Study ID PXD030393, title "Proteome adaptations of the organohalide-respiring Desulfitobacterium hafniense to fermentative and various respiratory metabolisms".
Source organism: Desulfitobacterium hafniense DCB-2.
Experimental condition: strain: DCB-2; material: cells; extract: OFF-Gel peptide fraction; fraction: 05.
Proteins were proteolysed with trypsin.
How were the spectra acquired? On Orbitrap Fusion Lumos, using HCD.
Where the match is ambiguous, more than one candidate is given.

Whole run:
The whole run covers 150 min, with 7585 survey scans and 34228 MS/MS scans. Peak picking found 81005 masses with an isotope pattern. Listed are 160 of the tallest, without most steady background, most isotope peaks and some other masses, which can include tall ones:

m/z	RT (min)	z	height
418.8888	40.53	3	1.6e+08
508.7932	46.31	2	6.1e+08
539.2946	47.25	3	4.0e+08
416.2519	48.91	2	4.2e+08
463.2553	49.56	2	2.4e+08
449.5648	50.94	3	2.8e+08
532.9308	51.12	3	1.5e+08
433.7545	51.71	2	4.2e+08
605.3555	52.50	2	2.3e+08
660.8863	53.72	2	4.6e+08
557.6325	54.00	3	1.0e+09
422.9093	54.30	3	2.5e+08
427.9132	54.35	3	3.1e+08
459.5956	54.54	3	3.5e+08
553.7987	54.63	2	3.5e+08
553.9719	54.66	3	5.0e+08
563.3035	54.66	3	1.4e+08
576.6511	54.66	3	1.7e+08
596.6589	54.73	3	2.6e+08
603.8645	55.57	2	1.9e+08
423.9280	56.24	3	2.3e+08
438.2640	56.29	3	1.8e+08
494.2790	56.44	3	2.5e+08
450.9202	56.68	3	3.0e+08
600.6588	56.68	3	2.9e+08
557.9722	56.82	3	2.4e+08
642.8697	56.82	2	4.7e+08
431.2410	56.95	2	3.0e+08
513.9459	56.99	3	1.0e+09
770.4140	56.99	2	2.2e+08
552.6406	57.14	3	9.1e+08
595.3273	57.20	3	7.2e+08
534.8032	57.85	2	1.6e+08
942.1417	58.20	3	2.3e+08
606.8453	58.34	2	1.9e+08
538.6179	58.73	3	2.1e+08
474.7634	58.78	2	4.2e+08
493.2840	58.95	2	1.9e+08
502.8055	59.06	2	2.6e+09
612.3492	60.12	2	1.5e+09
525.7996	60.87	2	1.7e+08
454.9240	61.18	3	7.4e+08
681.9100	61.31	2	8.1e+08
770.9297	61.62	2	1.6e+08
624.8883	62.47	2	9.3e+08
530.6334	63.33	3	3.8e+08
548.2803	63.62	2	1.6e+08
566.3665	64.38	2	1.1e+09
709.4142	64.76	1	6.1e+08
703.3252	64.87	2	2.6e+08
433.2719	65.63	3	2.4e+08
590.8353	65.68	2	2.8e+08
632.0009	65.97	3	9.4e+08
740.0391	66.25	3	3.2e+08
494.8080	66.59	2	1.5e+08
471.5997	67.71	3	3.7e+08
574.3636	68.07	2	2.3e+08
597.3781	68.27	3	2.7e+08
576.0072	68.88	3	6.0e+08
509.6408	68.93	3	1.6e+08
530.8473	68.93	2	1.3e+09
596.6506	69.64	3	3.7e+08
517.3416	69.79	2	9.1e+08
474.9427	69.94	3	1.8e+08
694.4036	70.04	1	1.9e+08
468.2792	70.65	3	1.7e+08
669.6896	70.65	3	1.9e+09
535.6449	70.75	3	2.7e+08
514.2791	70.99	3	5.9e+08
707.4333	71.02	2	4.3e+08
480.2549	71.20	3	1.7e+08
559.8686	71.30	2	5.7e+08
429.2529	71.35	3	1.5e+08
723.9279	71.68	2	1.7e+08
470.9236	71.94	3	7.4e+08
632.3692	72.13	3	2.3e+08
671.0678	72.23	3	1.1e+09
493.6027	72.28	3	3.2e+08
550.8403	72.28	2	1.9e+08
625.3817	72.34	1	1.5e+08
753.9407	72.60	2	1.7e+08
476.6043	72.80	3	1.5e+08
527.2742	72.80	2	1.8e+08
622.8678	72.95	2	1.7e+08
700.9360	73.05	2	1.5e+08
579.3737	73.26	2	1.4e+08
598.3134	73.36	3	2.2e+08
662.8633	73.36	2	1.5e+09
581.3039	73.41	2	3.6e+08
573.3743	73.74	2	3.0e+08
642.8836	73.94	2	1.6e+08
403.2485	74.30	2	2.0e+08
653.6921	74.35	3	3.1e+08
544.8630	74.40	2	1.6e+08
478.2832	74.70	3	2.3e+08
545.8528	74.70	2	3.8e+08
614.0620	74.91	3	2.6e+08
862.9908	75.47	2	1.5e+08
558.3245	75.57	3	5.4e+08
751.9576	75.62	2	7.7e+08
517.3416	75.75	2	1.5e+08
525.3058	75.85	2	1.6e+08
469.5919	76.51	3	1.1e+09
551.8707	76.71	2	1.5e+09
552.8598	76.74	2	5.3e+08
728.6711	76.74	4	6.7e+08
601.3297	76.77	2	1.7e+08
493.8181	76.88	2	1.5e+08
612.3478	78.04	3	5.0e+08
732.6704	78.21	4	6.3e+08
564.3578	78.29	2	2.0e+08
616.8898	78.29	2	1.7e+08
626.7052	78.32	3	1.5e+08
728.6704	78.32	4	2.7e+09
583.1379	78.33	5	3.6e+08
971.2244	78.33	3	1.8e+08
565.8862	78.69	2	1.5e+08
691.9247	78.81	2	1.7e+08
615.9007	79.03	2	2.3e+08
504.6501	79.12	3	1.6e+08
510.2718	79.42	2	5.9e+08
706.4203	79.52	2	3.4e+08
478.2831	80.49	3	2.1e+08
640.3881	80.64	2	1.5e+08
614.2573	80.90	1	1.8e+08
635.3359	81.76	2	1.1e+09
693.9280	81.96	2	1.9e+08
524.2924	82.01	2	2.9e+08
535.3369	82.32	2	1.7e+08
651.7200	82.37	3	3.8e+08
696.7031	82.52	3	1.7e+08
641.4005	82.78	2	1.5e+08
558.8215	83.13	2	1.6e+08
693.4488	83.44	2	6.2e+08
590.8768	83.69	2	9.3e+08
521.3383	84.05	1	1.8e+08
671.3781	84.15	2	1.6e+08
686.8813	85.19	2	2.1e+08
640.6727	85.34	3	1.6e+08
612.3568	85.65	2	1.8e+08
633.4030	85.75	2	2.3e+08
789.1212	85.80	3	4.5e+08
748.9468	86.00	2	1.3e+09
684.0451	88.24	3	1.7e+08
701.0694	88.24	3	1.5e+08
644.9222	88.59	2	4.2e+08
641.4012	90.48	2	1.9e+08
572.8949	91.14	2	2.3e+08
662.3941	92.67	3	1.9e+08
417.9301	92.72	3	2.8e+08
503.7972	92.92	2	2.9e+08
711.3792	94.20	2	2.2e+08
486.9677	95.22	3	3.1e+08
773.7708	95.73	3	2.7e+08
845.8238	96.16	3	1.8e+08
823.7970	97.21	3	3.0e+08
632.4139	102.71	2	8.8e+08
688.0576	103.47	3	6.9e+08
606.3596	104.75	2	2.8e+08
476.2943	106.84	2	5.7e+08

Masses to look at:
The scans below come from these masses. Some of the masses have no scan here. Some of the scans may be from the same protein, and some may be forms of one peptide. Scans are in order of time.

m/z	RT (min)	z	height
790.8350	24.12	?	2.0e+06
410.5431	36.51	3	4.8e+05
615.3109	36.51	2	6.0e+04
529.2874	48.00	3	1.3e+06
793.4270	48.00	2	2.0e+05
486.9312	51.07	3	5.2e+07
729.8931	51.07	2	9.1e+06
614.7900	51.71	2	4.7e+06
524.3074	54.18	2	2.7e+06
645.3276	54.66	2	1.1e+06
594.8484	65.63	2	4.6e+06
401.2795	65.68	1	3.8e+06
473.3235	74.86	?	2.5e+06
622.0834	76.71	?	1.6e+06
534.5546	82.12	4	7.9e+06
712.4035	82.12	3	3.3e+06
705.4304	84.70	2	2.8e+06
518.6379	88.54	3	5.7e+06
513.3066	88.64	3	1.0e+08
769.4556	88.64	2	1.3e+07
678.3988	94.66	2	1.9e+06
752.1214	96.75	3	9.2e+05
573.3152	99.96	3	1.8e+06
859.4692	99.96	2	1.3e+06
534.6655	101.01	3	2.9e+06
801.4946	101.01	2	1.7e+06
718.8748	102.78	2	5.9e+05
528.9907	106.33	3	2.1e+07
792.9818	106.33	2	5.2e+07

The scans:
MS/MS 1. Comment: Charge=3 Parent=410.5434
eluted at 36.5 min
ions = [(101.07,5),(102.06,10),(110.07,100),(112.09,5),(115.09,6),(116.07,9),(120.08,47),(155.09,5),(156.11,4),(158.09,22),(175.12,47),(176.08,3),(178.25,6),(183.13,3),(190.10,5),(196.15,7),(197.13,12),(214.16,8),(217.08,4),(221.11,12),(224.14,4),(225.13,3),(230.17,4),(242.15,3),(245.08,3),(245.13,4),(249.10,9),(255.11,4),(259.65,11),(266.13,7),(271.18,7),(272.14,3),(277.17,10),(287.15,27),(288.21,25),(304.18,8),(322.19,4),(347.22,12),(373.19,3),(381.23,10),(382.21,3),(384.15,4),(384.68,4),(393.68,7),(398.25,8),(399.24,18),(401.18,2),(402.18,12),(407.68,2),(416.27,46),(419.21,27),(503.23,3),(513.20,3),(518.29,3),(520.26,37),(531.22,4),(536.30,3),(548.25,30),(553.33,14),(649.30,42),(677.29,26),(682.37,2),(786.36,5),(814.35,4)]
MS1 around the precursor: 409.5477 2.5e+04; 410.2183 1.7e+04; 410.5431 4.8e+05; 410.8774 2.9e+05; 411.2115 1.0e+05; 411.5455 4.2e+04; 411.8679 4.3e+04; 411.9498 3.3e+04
Marked peaks: y1 +R 175.12, y2 +L 288.21, y3 +Q 416.27, y4 +H 553.33, y4++ 277.17, y5 +E 682.37, b2 +FR 304.18, b3 +D 419.21, b4 +E 548.25, b5 +E 677.29, b6 +H 814.35, b6++ 407.68, y1-NH3 158.09, y2-NH3 271.18, y3-H2O 398.25, y3-NH3 399.24, y4-NH3 536.30, b2-NH3 287.15, b3-NH3 402.18, b4-NH3 531.22, a4 520.26, a5 649.30, a6 786.36, internal QL-CO 214.16, internal DE-CO 217.08, internal QL 242.15, internal DE 245.08, internal HQ 266.13, internal RD 272.14, internal RDE 401.18, Imm-Q 101.07, Imm-E 102.06, Imm-H 110.07, Imm-R-NH3 112.09, Imm-F 120.08
Shortlist:
1. FRDEEHQLR - confident

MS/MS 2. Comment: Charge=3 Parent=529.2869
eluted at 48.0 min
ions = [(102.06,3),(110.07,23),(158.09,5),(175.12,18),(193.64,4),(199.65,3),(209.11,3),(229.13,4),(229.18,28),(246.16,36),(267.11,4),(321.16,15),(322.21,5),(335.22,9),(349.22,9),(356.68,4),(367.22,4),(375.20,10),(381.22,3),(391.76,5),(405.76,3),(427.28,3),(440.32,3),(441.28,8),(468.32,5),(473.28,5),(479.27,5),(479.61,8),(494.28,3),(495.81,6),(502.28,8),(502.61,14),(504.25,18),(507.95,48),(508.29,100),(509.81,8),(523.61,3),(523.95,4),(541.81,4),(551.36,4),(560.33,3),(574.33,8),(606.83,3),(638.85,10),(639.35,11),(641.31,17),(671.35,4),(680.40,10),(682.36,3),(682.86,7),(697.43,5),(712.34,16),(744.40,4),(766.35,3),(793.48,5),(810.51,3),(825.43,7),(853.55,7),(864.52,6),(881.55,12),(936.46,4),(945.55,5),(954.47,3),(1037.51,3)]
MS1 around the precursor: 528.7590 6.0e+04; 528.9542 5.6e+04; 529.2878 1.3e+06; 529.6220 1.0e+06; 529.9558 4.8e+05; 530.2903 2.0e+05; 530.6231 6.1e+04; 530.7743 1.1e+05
Marked peaks: y1 +R 175.12, y2 +A 246.16, y3 +E 375.20, y4 +E 504.25, y5 +H 641.31, y5++ 321.16, y6 +A 712.34, y6++ 356.68, y7 +L 825.43, y8 +E 954.47, b1++ +[+229.1629]-R 193.64, b4++ +VM[+15.9949]E 381.22, b6 +LA 945.55, b6++ 473.28, b7++ +H 541.81, y1-NH3 158.09, y2-NH3 229.13, y8-H2O 936.46, y9-CH4SO 1037.51, b2-NH3 468.32, b4-CH4SO 697.43, b4-NH3 744.40, b5-CH4SO 810.51, b6-CH4SO 881.55, precursor-CH4SO+++ 507.95, precursor-NH3+++ 523.61, Imm-E 102.06, Imm-H 110.07, precursor-NH3+++ M+1 523.95
Shortlist:
1. [+229.1629]-RVM[+15.9949]ELAHEEAR - confident

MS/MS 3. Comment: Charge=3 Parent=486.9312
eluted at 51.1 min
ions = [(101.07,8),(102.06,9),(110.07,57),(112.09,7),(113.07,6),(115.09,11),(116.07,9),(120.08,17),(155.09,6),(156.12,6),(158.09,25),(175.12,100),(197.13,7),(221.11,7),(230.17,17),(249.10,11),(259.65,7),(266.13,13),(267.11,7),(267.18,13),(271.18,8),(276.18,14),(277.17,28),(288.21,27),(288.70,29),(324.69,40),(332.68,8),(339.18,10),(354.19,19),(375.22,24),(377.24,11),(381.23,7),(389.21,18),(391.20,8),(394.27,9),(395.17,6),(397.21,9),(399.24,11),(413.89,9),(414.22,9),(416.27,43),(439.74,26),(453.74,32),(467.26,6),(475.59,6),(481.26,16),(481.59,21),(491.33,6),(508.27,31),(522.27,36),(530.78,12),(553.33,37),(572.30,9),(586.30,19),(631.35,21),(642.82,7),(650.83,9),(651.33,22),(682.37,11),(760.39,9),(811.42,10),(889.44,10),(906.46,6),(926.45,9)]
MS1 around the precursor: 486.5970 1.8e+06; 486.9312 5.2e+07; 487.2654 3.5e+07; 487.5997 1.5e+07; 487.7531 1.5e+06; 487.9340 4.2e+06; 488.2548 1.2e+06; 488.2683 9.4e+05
Relative to scan 1, the neutral mass is about 229.16 Da heavier. The peaks in common include that scan's y1, y2, y3, y4, y4++ and y5. Moved by the same mass, divided by the ion's charge: scan 1's b5 to 906.46, b6++ to 522.27.
Marked peaks: y1 +R 175.12, y2 +L 288.21, y3 +Q 416.27, y4 +H 553.33, y4++ 277.17, y5 +E 682.37, y6 +E 811.42, y7 +D 926.45, b1 +[+229.1629]-F 377.24, b2++ +R 267.18, b3++ +D 324.69, b4++ +E 389.21, b5 +E 906.46, b5++ 453.74, b6++ +H 522.27, b7++ +Q 586.30, y1-NH3 158.09, y2-NH3 271.18, y3-NH3 399.24, y5-H2O++ 332.68, y6-H2O++ 397.21, b3-NH3 631.35, b4-NH3 760.39, b5-NH3 889.44, precursor-NH3+++ 481.26, internal EH-H2O 249.10, internal HQ 266.13, internal EH 267.11, internal EHQ 395.17, Imm-Q 101.07, Imm-E 102.06, Imm-H 110.07, Imm-R-NH3 112.09, Imm-F 120.08, whole tag 230.17, precursor-NH3+++ M+1 481.59
Shortlist:
1. [+229.1629]-FRDEEHQLR - confident

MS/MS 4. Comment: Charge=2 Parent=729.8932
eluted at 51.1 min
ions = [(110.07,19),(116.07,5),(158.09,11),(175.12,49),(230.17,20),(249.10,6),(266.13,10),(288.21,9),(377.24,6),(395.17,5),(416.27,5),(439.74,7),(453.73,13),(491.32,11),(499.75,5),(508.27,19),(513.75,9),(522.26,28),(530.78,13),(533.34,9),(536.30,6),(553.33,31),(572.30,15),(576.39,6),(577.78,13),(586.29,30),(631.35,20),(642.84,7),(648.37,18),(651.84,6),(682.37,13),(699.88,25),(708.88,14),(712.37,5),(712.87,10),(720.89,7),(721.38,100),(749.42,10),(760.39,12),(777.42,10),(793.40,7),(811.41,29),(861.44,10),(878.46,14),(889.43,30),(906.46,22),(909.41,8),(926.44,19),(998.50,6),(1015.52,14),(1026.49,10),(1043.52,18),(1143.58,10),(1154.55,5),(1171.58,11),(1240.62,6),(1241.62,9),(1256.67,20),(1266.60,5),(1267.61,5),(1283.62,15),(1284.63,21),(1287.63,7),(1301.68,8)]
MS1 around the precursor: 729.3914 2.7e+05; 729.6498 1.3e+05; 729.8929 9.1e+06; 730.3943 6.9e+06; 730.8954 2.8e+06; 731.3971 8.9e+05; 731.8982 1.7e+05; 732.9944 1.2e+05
The same neutral mass as scan 3, in a different charge state and at about the same time. Shared peaks include that scan's b7++, y1, y2, y3, y4, y5, y6 and y7.
Marked peaks: y1 +R 175.12, y2 +L 288.21, y3 +Q 416.27, y4 +H 553.33, y5 +E 682.37, y6 +E 811.41, y7 +D 926.44, b1 +[+229.1629]-F 377.24, b2 +R 533.34, b3 +D 648.37, b4 +E 777.42, b5 +E 906.46, b5++ 453.73, b6 +H 1043.52, b6++ 522.26, b7 +Q 1171.58, b7++ 586.29, b8++ +L 642.84, y1-NH3 158.09, y4-NH3 536.30, y6-H2O 793.40, y7-NH3 909.41, b3-NH3 631.35, b4-NH3 760.39, b5-NH3 889.43, b6-NH3 1026.49, b6-NH3++ 513.75, b7-NH3 1154.55, b7-NH3++ 577.78, a4 749.42, a5 878.46, a6 1015.52, a7 1143.58, precursor-H2O++ 720.89, precursor-NH3++ 721.38, internal HQ 266.13, internal EHQ 395.17, Imm-H 110.07, whole tag 230.17
Shortlist:
1. [+229.1629]-FRDEEHQLR - confident

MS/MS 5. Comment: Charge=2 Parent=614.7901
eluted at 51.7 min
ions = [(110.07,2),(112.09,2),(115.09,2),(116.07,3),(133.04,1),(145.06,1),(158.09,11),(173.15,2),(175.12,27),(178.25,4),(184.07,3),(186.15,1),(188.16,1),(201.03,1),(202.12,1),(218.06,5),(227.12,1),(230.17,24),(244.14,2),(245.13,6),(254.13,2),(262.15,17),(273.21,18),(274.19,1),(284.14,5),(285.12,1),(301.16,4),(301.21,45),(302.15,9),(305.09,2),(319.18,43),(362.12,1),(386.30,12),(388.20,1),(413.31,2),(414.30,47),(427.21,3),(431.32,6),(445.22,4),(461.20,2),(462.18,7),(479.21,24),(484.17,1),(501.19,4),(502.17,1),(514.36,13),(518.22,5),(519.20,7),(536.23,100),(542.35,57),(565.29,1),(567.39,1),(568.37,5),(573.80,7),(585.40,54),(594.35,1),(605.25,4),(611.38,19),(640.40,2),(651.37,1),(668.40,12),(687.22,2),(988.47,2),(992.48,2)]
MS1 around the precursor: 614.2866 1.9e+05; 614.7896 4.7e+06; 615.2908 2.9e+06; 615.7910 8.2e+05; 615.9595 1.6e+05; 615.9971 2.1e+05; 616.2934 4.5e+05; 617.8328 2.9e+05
Marked peaks: y1 +R 175.12, y2 +S 262.15, y3 +G 319.18, y4 +C[+57.0215] 479.21, y5 +G 536.23, y6 +C[+47.9847] 687.22, b1 +[+229.1629]-A 301.21, b2 +L 414.30, b3 +Q 542.35, y1-NH3 158.09, y2-H2O 244.14, y2-NH3 245.13, y3-H2O 301.16, y3-NH3 302.15, y4-H2O 461.20, y4-NH3 462.18, y5-H2O 518.22, y5-NH3 519.20, a1 273.21, a2 386.30, a3 514.36, internal GS 145.06, internal GC[+57.0215] 218.06, internal C[+57.0215]GS 305.09, internal GC[+57.0215]GS 362.12, Imm-R-NH3 112.09, Imm-C(cam) 133.04, whole tag 230.17
Shortlist:
1. [+229.1629]-ALQC[+47.9847]GC[+57.0215]GSR - probable

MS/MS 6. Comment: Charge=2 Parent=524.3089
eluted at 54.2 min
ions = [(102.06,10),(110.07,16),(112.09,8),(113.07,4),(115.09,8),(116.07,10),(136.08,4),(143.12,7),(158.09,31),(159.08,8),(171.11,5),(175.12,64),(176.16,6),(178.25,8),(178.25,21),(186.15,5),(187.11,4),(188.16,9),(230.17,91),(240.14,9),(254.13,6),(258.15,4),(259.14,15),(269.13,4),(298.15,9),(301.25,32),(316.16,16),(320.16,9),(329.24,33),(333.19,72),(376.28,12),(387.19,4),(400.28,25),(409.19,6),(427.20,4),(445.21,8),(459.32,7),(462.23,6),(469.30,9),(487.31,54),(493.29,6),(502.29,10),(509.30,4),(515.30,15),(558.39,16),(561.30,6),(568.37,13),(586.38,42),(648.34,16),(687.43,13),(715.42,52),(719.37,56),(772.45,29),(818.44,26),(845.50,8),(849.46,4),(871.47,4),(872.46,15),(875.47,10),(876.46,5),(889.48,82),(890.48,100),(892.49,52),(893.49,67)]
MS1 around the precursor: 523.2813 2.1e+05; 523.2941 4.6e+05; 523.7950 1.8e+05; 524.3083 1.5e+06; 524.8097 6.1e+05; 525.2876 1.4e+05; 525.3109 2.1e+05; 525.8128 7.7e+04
Marked peaks: y1 +R 175.12, y3 +GT 333.19, y4 +E 462.23, y5 +V 561.30, y6 +S 648.34, y7 +A 719.37, b1 +[+229.1629]-V 329.24, b2 +A 400.28, b3 +S 487.31, b4 +V 586.38, b5 +E 715.42, b6 +G 772.45, y1-NH3 158.09, y2-NH3 259.14, y3-NH3 316.16, y4-NH3 445.21, b3-H2O 469.30, b4-H2O 568.37, a1 301.25, a3 459.32, a4 558.39, a5 687.43, precursor-H2O++ 515.30, internal AS 159.08, internal SV 187.11, internal ASV-H2O 240.14, internal ASV 258.15, internal ASVE 387.19, Imm-E 102.06, Imm-R-NH3 112.09, whole tag 230.17
Shortlist:
1. [+229.1629]-VASVEGTR - confident

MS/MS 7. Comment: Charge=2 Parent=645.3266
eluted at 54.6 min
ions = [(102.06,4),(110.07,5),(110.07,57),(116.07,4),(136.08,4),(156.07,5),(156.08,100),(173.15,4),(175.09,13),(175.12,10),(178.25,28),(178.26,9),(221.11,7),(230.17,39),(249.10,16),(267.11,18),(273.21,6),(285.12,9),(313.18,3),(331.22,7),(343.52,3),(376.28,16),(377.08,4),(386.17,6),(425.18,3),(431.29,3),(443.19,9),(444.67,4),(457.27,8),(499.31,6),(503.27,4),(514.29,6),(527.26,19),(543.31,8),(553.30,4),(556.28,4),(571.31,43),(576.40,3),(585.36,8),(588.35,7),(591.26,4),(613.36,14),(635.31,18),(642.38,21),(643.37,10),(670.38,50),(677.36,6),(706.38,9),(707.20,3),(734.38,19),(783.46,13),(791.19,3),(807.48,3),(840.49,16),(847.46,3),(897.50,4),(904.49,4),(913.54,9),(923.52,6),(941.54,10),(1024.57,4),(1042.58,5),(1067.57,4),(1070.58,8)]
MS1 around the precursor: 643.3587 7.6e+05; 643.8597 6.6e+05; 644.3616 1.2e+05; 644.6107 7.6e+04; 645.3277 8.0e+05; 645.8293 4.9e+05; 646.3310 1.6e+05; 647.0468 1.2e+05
Marked peaks: y1 +H 156.08, y2 +E 285.12, y3 +T 386.17, y4 +G 443.19, y5 +I 556.28, b4 635.31, b5 +V 734.38, b6 +I 847.46, b7 +G 904.49, y2-H2O 267.11, y4-H2O 425.18, b3-CH4SO 457.27, b4-CH4SO 571.31, b5-CH4SO 670.38, b6-CH4SO 783.46, b7-CH4SO 840.49, b8-CH4SO 941.54, b9-CH4SO 1070.58, a5 706.38, Imm-E 102.06, Imm-H 110.07, whole tag 230.17
Shortlist:
1. [+229.1629]-M[+15.9949]GSNVIGTEH - confident

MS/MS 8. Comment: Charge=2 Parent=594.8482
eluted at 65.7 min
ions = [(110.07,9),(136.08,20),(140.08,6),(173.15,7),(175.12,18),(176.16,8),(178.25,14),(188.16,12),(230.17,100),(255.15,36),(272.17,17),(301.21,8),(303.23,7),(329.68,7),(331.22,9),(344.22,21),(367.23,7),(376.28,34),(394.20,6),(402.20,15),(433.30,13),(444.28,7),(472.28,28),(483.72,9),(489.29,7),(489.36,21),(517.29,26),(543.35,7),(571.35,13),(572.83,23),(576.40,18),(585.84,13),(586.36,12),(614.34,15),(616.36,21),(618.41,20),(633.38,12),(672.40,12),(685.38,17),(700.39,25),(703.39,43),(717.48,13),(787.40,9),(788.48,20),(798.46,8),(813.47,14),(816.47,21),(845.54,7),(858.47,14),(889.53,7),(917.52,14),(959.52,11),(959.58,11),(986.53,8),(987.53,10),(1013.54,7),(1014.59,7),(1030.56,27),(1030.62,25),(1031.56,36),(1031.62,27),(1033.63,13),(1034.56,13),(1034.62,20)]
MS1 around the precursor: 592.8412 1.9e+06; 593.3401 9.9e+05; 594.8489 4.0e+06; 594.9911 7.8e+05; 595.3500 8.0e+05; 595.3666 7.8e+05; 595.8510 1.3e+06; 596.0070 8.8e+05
Marked peaks: y1 +R 175.12, y2 +P 272.17, y6 672.40, y8 +GE 858.47, b1 +[+229.1629]-T 331.22, b3 +GE 517.29, b4 +V 616.36, b5 +S 703.39, b6 +L 816.47, b7 +T 917.52, y2-NH3 255.15, b5-H2O 685.38, b6-H2O 798.46, a1 303.23, a3 489.29, a6 788.48, a7 889.53, precursor-H2O++ 585.84, whole tag 230.17
Shortlist:
1. [+229.1629]-TGEVSLTPR - confident

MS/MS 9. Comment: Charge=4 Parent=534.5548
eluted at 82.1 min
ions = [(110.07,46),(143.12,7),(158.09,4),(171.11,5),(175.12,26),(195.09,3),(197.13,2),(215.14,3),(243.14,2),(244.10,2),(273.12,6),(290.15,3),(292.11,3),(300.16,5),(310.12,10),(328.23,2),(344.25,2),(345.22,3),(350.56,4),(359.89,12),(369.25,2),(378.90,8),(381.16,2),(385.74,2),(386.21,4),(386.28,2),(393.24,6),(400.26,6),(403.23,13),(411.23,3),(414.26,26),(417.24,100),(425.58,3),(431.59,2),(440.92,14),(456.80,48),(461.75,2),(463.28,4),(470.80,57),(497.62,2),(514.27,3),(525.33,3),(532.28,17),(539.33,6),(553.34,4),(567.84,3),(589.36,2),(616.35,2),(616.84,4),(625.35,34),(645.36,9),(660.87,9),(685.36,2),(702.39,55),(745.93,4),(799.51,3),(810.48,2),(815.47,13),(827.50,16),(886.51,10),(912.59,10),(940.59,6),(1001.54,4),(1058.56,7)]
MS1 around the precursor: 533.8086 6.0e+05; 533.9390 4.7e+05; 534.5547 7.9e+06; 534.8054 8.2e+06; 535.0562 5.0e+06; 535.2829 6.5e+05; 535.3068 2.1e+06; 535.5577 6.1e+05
Marked peaks: y1 +R 175.12, y2 +D 290.15, y3 +L 403.23, y4 +E 532.28, y5 +L 645.36, y6 +G 702.39, y7 +L 815.47, y8 +A 886.51, y9 +D 1001.54, y10 +G 1058.56, b1 +[+229.1629]-R 386.28, b5++ 385.74, b6 +G 827.50, b6++ 414.26, b7 +I 940.59, b7++ 470.80, b8++ +H 539.33, b8+++ 359.89, b9++ +G 567.84, b9+++ 378.90, b10++ +D 625.35, b10+++ 417.24, b11++ +A 660.87, b11+++ 440.92, b13++ +LG 745.93, b13+++ 497.62, y1-NH3 158.09, y2-NH3 273.12, y3-NH3 386.21, y4-H2O 514.27, y6-NH3 685.36, b3-NH3 553.34, b6-NH3 810.48, b10-H2O++ 616.35, b10-NH3++ 616.84, a6 799.51, a7 912.59, internal GI-CO 143.12, internal GI 171.11, internal HG 195.09, internal LE-CO 215.14, internal LE 243.14, internal GDA 244.10, internal DAL 300.16, internal HGD 310.12, internal HGDA 381.16, Imm-H 110.07
Shortlist:
1. [+229.1629]-RPSLSGIHGDALGLELDR - confident

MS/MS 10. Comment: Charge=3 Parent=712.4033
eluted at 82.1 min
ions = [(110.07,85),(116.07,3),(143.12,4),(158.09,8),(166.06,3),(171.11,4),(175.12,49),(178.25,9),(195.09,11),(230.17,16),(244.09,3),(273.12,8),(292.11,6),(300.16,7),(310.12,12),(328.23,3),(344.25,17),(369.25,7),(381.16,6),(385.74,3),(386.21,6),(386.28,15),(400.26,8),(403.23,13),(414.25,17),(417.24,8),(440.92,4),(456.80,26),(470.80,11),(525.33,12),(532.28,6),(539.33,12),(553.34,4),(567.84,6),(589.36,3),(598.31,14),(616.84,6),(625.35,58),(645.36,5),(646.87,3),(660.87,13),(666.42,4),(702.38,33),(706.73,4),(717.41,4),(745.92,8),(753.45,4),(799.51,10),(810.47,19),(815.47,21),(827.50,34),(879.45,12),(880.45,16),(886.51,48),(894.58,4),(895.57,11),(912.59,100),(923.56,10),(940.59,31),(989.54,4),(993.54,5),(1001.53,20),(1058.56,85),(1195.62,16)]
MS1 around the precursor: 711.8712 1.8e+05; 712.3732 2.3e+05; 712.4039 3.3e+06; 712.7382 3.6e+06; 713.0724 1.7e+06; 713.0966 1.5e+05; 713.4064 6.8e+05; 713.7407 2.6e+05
The same neutral mass as scan 9, in a different charge state and at about the same time. Shared peaks include that scan's y3, y4, y5, y6, y7, y8, y9 and y10.
Marked peaks: y1 +R 175.12, y3 +LD 403.23, y4 +E 532.28, y5 +L 645.36, y6 +G 702.38, y7 +L 815.47, y8 +A 886.51, y9 +D 1001.53, y10 +G 1058.56, y11 +H 1195.62, y11++ 598.31, b1 +[+229.1629]-R 386.28, b5++ 385.74, b6 +G 827.50, b6++ 414.25, b7 +I 940.59, b7++ 470.80, b8++ +H 539.33, b9++ +G 567.84, b10++ +D 625.35, b11++ +A 660.87, b12++ +L 717.41, b13++ +G 745.92, y1-NH3 158.09, y2-NH3 273.12, y3-NH3 386.21, b3-NH3 553.34, b4-NH3 666.42, b5-NH3 753.45, b6-NH3 810.47, b7-NH3 923.56, b10-NH3++ 616.84, a6 799.51, a7 912.59, precursor-NH3+++ 706.73, internal GI-CO 143.12, internal GI 171.11, internal HG 195.09, internal GDA 244.09, internal DAL 300.16, internal HGD 310.12, internal HGDA 381.16, Imm-H 110.07, whole tag 230.17
Shortlist:
1. [+229.1629]-RPSLSGIHGDALGLELDR - confident

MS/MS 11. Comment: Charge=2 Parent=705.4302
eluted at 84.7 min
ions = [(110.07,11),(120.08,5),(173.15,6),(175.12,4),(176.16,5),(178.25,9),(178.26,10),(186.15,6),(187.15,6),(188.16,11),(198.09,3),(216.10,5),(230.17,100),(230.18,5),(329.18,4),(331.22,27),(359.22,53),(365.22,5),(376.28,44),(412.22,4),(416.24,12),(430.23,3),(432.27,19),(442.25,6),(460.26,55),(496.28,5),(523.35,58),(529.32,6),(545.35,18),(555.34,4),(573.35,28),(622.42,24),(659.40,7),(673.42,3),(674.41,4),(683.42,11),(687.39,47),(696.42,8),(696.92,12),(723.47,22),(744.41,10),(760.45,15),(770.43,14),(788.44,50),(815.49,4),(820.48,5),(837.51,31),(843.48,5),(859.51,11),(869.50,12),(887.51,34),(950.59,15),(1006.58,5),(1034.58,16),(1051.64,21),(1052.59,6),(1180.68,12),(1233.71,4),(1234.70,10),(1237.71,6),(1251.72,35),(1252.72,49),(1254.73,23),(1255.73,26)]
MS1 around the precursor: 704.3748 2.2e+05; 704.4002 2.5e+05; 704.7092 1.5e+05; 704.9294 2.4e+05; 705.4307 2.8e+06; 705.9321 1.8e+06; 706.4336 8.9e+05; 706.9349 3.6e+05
Marked peaks: y1 +K[+229.1629] 376.28, y2 +F 523.35, y3 +V 622.42, y4 +T 723.47, y5 +N 837.51, y6 +I 950.59, y7 +T 1051.64, b1 +[+229.1629]-E 359.22, b2 +T 460.26, b3 +I 573.35, b4 +N 687.39, b5 +T 788.44, b6 +V 887.51, b7 +F 1034.58, y5-NH3 820.48, b2-H2O 442.25, b3-H2O 555.34, b5-H2O 770.43, b6-H2O 869.50, a1 331.22, a2 432.27, a3 545.35, a4 659.40, a5 760.45, a6 859.51, a7 1006.58, precursor-H2O++ 696.42, precursor-NH3++ 696.92, internal NT-H2O 198.09, internal NT 216.10, internal TIN 329.18, internal TINT 430.23, Imm-F 120.08, whole tag 230.17
Shortlist:
1. [+229.1629]-ETINTVFK[+229.1629] - confident

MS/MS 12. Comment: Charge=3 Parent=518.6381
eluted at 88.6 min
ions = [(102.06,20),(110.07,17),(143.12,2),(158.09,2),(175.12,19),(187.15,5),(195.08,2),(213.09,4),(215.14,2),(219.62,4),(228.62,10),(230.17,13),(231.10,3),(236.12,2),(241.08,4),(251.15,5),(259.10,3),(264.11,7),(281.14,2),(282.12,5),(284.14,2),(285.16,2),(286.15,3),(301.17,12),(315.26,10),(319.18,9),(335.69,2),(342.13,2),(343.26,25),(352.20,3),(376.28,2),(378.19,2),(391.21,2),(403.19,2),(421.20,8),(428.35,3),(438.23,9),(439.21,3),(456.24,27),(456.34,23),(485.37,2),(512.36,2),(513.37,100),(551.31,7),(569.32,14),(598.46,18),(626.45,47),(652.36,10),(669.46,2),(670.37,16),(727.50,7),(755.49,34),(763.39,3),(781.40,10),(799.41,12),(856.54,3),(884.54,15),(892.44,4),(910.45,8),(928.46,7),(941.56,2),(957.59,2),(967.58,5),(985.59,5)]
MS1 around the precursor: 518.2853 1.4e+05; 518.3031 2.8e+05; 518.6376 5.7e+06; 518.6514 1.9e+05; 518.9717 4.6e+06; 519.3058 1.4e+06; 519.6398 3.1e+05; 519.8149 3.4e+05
Marked peaks: y1 +R 175.12, y3 +H[+15.9949]Q 456.24, y3++ 228.62, y4 +L 569.32, y4++ 285.16, y5 +T 670.37, y5++ 335.69, y6 +E 799.41, y7 +E 928.46, b1 +[+229.1629]-L 343.26, b2 +L 456.34, b3 +G 513.37, b4 +L 626.45, b5 +E 755.49, b6 +E 884.54, b7 +T 985.59, y1-NH3 158.09, y2-NH3 286.15, y3-H2O 438.23, y3-NH3 439.21, y4-H2O 551.31, y5-H2O 652.36, y6-H2O 781.40, y6-H2O++ 391.21, y7-H2O 910.45, b7-H2O 967.58, a1 315.26, a2 428.35, a3 485.37, a4 598.46, a5 727.50, a6 856.54, a7 957.59, internal TL-CO 187.15, internal ET-H2O 213.09, internal TL 215.14, internal ET 231.10, internal EE-H2O 241.08, internal EE 259.10, internal H[+15.9949]Q 282.12, Imm-E 102.06, Imm-H 110.07, whole tag 230.17
Shortlist:
1. [+229.1629]-LLGLEETLH[+15.9949]QR - likely

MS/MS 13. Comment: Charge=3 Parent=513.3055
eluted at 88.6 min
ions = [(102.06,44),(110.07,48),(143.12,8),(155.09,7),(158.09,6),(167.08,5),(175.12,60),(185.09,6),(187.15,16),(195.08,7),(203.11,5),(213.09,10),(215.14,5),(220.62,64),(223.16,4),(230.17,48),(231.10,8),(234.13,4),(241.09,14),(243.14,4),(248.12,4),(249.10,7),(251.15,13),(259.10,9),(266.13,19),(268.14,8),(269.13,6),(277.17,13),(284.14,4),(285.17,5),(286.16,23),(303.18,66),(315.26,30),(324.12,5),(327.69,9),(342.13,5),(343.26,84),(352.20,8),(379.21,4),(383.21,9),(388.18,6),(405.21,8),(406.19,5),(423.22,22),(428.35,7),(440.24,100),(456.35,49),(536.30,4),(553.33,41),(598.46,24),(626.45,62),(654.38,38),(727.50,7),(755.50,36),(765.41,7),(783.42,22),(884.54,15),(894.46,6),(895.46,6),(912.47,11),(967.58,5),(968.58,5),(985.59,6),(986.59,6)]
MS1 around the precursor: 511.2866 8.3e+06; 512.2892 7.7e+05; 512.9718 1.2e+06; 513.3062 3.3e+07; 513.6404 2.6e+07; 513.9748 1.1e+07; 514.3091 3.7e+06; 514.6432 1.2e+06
Marked peaks: y1 +R 175.12, y2 +Q 303.18, y3 +H 440.24, y3++ 220.62, y4 +L 553.33, y4++ 277.17, y5 +T 654.38, y5++ 327.69, y6 +E 783.42, y7 +E 912.47, b1 +[+229.1629]-L 343.26, b2 +L 456.35, b4 +GL 626.45, b5 +E 755.50, b6 +E 884.54, b7 +T 985.59, y1-NH3 158.09, y2-H2O 285.17, y2-NH3 286.16, y3-NH3 423.22, y4-NH3 536.30, y6-H2O 765.41, y6-H2O++ 383.21, y7-H2O 894.46, b7-H2O 967.58, a1 315.26, a2 428.35, a4 598.46, a5 727.50, internal TL-CO 187.15, internal ET-CO 203.11, internal ET-H2O 213.09, internal TL 215.14, internal LH-CO 223.16, internal ET 231.10, internal EE-H2O 241.09, internal LE 243.14, internal LH 251.15, internal EE 259.10, internal HQ 266.13, internal TLH 352.20, internal LHQ 379.21, Imm-E 102.06, Imm-H 110.07, whole tag 230.17, y7-H2O M+1 895.46, b7-H2O M+1 968.58, b7 M+1 986.59
Shortlist:
1. [+229.1629]-LLGLEETLHQR - confident

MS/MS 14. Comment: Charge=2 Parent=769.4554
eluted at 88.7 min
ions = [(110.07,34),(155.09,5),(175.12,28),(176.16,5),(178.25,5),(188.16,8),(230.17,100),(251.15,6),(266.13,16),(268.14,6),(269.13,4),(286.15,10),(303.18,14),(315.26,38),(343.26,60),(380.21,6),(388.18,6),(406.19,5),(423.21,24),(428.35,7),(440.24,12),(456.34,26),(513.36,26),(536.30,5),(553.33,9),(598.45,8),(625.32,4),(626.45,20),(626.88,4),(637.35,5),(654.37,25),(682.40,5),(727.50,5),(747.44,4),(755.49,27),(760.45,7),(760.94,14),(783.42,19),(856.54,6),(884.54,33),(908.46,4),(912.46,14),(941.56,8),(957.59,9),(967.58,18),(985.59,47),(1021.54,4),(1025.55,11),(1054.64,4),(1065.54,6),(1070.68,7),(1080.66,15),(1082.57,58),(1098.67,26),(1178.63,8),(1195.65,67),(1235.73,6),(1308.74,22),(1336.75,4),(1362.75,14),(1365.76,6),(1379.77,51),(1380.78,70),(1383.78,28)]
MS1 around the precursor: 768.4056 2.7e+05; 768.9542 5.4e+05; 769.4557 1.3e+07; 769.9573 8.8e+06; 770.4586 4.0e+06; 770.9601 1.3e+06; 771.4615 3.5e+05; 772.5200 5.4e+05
The same neutral mass as scan 13, in a different charge state and at about the same time. The peaks in common include that scan's b7, y1, y2, y3, y4, y5, y6 and y7.
Marked peaks: y1 +R 175.12, y2 +Q 303.18, y3 +H 440.24, y4 +L 553.33, y5 +T 654.37, y6 +E 783.42, y7 +E 912.46, y8 +L 1025.55, y9 +G 1082.57, y10 +L 1195.65, b1 +[+229.1629]-L 343.26, b2 +L 456.34, b3 +G 513.36, b4 +L 626.45, b5 +E 755.49, b6 +E 884.54, b7 +T 985.59, b8 +L 1098.67, b9 +H 1235.73, b10++ +Q 682.40, y2-NH3 286.15, y3-NH3 423.21, y4-NH3 536.30, y5-NH3 637.35, y9-NH3 1065.54, y10-NH3 1178.63, b7-H2O 967.58, b8-H2O 1080.66, a1 315.26, a2 428.35, a4 598.45, a5 727.50, a6 856.54, a7 957.59, a8 1070.68, precursor-H2O++ 760.45, precursor-NH3++ 760.94, internal LH 251.15, internal HQ 266.13, Imm-H 110.07, whole tag 230.17
Shortlist:
1. [+229.1629]-LLGLEETLHQR - confident

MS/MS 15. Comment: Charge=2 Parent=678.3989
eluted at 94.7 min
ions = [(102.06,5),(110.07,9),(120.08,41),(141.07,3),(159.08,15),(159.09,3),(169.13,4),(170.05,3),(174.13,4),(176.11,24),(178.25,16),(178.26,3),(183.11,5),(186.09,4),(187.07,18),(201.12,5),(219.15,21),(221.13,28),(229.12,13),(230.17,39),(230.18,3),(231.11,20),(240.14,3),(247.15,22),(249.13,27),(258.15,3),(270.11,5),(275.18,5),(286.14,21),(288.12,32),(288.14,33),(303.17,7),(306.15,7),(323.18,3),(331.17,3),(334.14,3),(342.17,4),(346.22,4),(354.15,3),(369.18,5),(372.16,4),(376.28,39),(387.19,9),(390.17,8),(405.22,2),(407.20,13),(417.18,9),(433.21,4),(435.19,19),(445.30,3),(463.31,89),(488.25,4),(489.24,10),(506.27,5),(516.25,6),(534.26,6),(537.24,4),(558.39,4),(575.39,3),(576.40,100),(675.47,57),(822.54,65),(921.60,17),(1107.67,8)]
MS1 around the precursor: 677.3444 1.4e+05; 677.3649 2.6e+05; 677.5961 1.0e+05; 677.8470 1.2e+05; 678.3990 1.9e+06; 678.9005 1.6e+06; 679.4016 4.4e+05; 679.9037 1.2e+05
Marked peaks: y1 +K[+229.1629] 376.28, y2 +S 463.31, y3 +L 576.40, y4 +V 675.47, y5 +F 822.54, y6 +V 921.60, y8 +GE 1107.67, b2 +FT 249.13, b3 +G 306.15, b4 +E 435.19, b5 +V 534.26, y2-H2O 445.30, y3-H2O 558.39, b2-H2O 231.11, b3-H2O 288.14, b4-H2O 417.18, b5-H2O 516.25, a2 221.13, a4 407.20, a5 506.27, internal TG-H2O 141.07, internal TG 159.08, internal LS-H2O 183.11, internal GE 187.07, internal LS 201.12, internal VF-CO 219.15, internal EV 229.12, internal VF 247.15, internal TGE-H2O 270.11, internal GEV 286.14, internal TGE 288.12, internal VFV 346.22, internal TGEV 387.19, internal GEVF 433.21, Imm-E 102.06, Imm-F 120.08, whole tag 230.17
Shortlist:
1. FTGEVFVLSK[+229.1629] - confident

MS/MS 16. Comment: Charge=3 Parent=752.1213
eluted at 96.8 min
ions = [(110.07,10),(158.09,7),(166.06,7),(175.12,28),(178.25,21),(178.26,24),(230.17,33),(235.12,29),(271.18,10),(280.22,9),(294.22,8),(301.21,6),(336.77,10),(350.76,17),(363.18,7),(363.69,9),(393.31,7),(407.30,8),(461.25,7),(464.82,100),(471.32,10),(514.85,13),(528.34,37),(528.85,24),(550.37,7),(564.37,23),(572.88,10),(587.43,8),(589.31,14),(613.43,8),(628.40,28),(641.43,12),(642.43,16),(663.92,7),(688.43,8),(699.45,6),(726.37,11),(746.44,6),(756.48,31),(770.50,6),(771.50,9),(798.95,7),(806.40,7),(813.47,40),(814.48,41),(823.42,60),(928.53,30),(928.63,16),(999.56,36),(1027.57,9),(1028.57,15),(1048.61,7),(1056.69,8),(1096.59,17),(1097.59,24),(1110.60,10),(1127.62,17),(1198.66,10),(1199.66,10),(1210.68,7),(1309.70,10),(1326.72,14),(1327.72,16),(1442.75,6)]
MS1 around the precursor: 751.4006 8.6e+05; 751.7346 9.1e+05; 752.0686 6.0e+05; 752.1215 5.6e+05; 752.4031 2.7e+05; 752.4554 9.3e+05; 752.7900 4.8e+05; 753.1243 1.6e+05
Marked peaks: y1 +R 175.12, y6 642.43, y7 +N 756.48, y9 +GD 928.53, y10 +A 999.56, y11 +Q 1127.62, y12 +A 1198.66, y13 +Q 1326.72, b1 +[+229.1629]-K[+229.1629] 587.43, b1++ 294.22, b2++ +L 350.76, b3++ +L 407.30, b4 +D 928.63, b4++ 464.82, b5 +Q 1056.69, b5++ 528.85, b6++ +A 564.37, b7++ +Q 628.40, b8++ +A 663.92, y1-NH3 158.09, y2-NH3 271.18, y11-NH3 1110.60, y13-NH3 1309.70, precursor-NH3+++ 746.44, whole tag 230.17, y12 M+1 1199.66, y13 M+1 1327.72
Shortlist:
1. [+229.1629]-K[+229.1629]LLDQAQAGDNIGALLR - confident

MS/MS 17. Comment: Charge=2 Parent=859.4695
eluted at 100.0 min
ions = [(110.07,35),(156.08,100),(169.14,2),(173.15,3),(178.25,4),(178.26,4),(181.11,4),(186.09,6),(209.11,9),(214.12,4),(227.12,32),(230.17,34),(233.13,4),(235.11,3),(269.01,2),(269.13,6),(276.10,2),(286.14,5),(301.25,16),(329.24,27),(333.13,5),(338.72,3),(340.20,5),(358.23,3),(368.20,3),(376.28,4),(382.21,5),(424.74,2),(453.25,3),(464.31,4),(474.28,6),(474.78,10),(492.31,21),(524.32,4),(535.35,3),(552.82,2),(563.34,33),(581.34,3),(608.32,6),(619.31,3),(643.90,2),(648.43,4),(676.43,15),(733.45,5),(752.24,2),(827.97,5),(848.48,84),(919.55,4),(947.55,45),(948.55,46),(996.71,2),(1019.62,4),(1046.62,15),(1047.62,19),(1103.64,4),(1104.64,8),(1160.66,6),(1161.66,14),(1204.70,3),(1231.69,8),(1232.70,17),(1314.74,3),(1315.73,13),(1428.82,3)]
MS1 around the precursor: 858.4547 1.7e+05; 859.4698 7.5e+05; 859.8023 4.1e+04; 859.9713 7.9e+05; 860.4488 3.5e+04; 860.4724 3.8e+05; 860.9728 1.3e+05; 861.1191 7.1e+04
Marked peaks: y1 +H 156.08, y2 +A 227.12, y3 +L 340.20, b1 +[+229.1629]-V 329.24, b2 +Y 492.31, b3 +A 563.34, b4 +L 676.43, b5 +G 733.45, b6 +D 848.48, b7 +V 947.55, b8 +V 1046.62, b9 +G 1103.64, b10 +G 1160.66, b11 +A 1231.69, y2-H2O 209.11, y7-CH4SO 608.32, b12-CH4SO 1314.74, a1 301.25, a2 464.31, a3 535.35, a4 648.43, a7 919.55, internal GGA 186.09, internal VGG 214.12, internal YA 235.11, internal GAM[+15.9949] 276.10, internal LGD 286.14, internal GGAM[+15.9949] 333.13, Imm-H 110.07, whole tag 230.17, b7 M+1 948.55, b8 M+1 1047.62
Shortlist:
1. [+229.1629]-VYALGDVVGGAM[+15.9949]LAH - confident

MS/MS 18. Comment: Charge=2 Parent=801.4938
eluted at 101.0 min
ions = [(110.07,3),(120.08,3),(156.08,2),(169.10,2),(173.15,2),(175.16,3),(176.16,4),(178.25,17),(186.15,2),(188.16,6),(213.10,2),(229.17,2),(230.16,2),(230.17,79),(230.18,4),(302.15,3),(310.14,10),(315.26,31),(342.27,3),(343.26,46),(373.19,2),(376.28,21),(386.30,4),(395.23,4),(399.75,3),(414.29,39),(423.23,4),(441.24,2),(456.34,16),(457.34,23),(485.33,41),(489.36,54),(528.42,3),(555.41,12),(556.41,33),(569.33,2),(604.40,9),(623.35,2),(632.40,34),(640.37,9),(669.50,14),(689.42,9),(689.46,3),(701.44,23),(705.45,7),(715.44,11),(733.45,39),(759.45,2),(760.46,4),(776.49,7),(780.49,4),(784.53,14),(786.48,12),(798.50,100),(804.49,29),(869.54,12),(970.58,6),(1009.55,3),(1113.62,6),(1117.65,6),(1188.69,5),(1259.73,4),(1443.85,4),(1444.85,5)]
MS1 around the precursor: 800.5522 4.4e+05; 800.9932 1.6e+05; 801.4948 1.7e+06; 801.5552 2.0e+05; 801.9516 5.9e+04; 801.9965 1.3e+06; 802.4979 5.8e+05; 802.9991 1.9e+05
Marked peaks: y1 +K[+229.1629] 376.28, y2 +L 489.36, y4 +PD 701.44, y5 +P 798.50, y5++ 399.75, y6 +A 869.54, y7 +T 970.58, y8 +F 1117.65, y9 +A 1188.69, y10 +A 1259.73, b1 +[+229.1629]-L 343.26, b2 +A 414.29, b3 +A 485.33, b4 +F 632.40, b5 +T 733.45, b6 +A 804.49, b9 +PPD 1113.62, y5-H2O 780.49, b5-H2O 715.44, b6-H2O 786.48, a1 315.26, a2 386.30, a4 604.40, a5 705.45, a6 776.49, internal AP 169.10, internal PPD 310.14, internal PPDL 423.23, Imm-F 120.08, whole tag 230.17
Shortlist:
1. [+229.1629]-LAAFTAPPDLK[+229.1629] - confident

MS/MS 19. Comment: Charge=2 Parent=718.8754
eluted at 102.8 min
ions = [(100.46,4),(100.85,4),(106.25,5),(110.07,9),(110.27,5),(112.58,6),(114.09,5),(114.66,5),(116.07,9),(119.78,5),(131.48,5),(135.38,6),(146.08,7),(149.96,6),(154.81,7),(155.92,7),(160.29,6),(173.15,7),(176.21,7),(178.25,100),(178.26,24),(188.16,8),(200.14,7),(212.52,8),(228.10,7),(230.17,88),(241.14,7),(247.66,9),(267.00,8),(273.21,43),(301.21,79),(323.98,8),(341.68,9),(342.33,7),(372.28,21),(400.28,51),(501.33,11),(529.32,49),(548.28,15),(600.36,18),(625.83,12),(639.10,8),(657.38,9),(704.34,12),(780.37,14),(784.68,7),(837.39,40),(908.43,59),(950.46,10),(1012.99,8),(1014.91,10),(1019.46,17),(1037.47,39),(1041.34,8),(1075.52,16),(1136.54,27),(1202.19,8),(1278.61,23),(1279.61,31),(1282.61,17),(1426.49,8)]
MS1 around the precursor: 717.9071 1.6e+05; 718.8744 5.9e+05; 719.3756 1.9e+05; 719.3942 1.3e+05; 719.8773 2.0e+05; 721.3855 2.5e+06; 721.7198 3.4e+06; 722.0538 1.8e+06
Marked peaks: no ion series assigned
Shortlist: unknown

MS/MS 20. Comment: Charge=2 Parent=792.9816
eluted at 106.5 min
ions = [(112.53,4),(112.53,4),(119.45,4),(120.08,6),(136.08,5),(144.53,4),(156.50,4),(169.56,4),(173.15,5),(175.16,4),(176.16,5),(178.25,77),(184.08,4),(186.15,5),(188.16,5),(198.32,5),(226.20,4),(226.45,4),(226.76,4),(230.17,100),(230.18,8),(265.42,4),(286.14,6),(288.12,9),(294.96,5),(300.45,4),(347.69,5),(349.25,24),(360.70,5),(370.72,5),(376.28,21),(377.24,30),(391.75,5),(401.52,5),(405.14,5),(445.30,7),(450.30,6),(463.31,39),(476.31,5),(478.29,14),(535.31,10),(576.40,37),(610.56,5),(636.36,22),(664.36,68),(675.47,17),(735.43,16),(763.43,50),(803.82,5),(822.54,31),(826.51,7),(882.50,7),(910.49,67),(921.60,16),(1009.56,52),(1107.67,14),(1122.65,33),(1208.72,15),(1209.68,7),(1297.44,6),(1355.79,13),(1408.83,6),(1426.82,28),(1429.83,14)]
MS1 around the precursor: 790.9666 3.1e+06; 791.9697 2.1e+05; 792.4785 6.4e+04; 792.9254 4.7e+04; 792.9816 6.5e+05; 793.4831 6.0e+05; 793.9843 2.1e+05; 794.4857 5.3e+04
Against scan 15, the neutral mass is about 229.17 Da heavier. The peaks in common include scan 15's y1, y2, y3, y4, y5, y6 and y8. Moved by the same mass: that scan's b2 to 478.29, b3 to 535.31, b4 to 664.36, b5 to 763.43.
Marked peaks: y1 +K[+229.1629] 376.28, y2 +S 463.31, y3 +L 576.40, y4 +V 675.47, y5 +F 822.54, y6 +V 921.60, y8 +GE 1107.67, y9 +T 1208.72, b1 +[+229.1629]-F 377.24, b2 +T 478.29, b3 +G 535.31, b4 +E 664.36, b5 +V 763.43, b6 +F 910.49, b7 +V 1009.56, b8 +L 1122.65, b9 +S 1209.68, y2-H2O 445.30, a1 349.25, a2 450.30, a4 636.36, a5 735.43, a6 882.50, internal GEV 286.14, internal TGE 288.12, Imm-F 120.08, whole tag 230.17
Shortlist:
1. [+229.1629]-FTGEVFVLSK[+229.1629] - confident

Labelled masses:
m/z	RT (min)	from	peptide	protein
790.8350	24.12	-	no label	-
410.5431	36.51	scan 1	FRDEEHQLR	ATPase AAA-2 domain protein (B8G1T3)
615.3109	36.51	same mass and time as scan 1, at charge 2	FRDEEHQLR	ATPase AAA-2 domain protein (B8G1T3)
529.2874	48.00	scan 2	[+229.1629]-RVM[+15.9949]ELAHEEAR	ATPase AAA-2 domain protein (B8G1T3)
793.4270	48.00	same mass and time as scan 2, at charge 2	[+229.1629]-RVM[+15.9949]ELAHEEAR	ATPase AAA-2 domain protein (B8G1T3)
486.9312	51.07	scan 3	[+229.1629]-FRDEEHQLR	ATPase AAA-2 domain protein (B8G1T3)
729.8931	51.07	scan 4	[+229.1629]-FRDEEHQLR	ATPase AAA-2 domain protein (B8G1T3)
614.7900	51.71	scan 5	[+229.1629]-ALQC[+47.9847]GC[+57.0215]GSR	tuf
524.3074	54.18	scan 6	[+229.1629]-VASVEGTR	Acriflavin resistance protein (B8FWM3)
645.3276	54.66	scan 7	[+229.1629]-M[+15.9949]GSNVIGTEH	ATPase AAA-2 domain protein (B8G1T3)
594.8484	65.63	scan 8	[+229.1629]-TGEVSLTPR	ATPase AAA-2 domain protein (B8G1T3)
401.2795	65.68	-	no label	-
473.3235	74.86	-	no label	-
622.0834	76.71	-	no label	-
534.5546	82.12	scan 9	[+229.1629]-RPSLSGIHGDALGLELDR	Dihydrolipoyl dehydrogenase (B8FT67)
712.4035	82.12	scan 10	[+229.1629]-RPSLSGIHGDALGLELDR	Dihydrolipoyl dehydrogenase (B8FT67)
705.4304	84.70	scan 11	[+229.1629]-ETINTVFK[+229.1629]	Acriflavin resistance protein (B8FWM3)
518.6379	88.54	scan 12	[+229.1629]-LLGLEETLH[+15.9949]QR (uncertain)	ATPase AAA-2 domain protein (B8G1T3), if the peptide is right
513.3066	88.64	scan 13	[+229.1629]-LLGLEETLHQR	ATPase AAA-2 domain protein (B8G1T3)
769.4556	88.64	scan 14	[+229.1629]-LLGLEETLHQR	ATPase AAA-2 domain protein (B8G1T3)
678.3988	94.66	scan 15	FTGEVFVLSK[+229.1629]	tuf
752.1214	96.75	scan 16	[+229.1629]-K[+229.1629]LLDQAQAGDNIGALLR	tuf
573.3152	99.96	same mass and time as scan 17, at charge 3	[+229.1629]-VYALGDVVGGAM[+15.9949]LAH	Dihydrolipoyl dehydrogenase (B8FT67)
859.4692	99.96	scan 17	[+229.1629]-VYALGDVVGGAM[+15.9949]LAH	Dihydrolipoyl dehydrogenase (B8FT67)
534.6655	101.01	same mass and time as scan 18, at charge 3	[+229.1629]-LAAFTAPPDLK[+229.1629]	ATPase AAA-2 domain protein (B8G1T3)
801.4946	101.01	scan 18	[+229.1629]-LAAFTAPPDLK[+229.1629]	ATPase AAA-2 domain protein (B8G1T3)
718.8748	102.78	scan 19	no label	-
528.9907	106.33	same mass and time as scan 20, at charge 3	[+229.1629]-FTGEVFVLSK[+229.1629]	tuf
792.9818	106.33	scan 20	[+229.1629]-FTGEVFVLSK[+229.1629]	tuf

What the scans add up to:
- Scans 1, 2, 3, 4, 7, 8, 13, 14 and 18: 6 peptides of ATPase AAA-2 domain protein (Dhaf_0389, B8G1T3). These scans cover residues 23-32, 74-82, 85-95, 412-422, 450-458 and 507-517 of its 826 residues. Scan 12 may belong here too.
- Scans 5, 15, 16 and 20: 3 peptides of Elongation factor Tu (tuf, B8G1W4). These scans cover residues 178-186, 270-286 and 311-320 of its 400 residues.
- Scans 6 and 11: 2 peptides of Acriflavin resistance protein (Dhaf_4520, B8FWM3). These scans cover residues 327-334 and 696-703 of its 1043 residues.
- Scans 9, 10 and 17: 2 peptides of Dihydrolipoyl dehydrogenase (Dhaf_4074, B8FT67). These scans cover residues 270-287 and 303-317 of its 461 residues.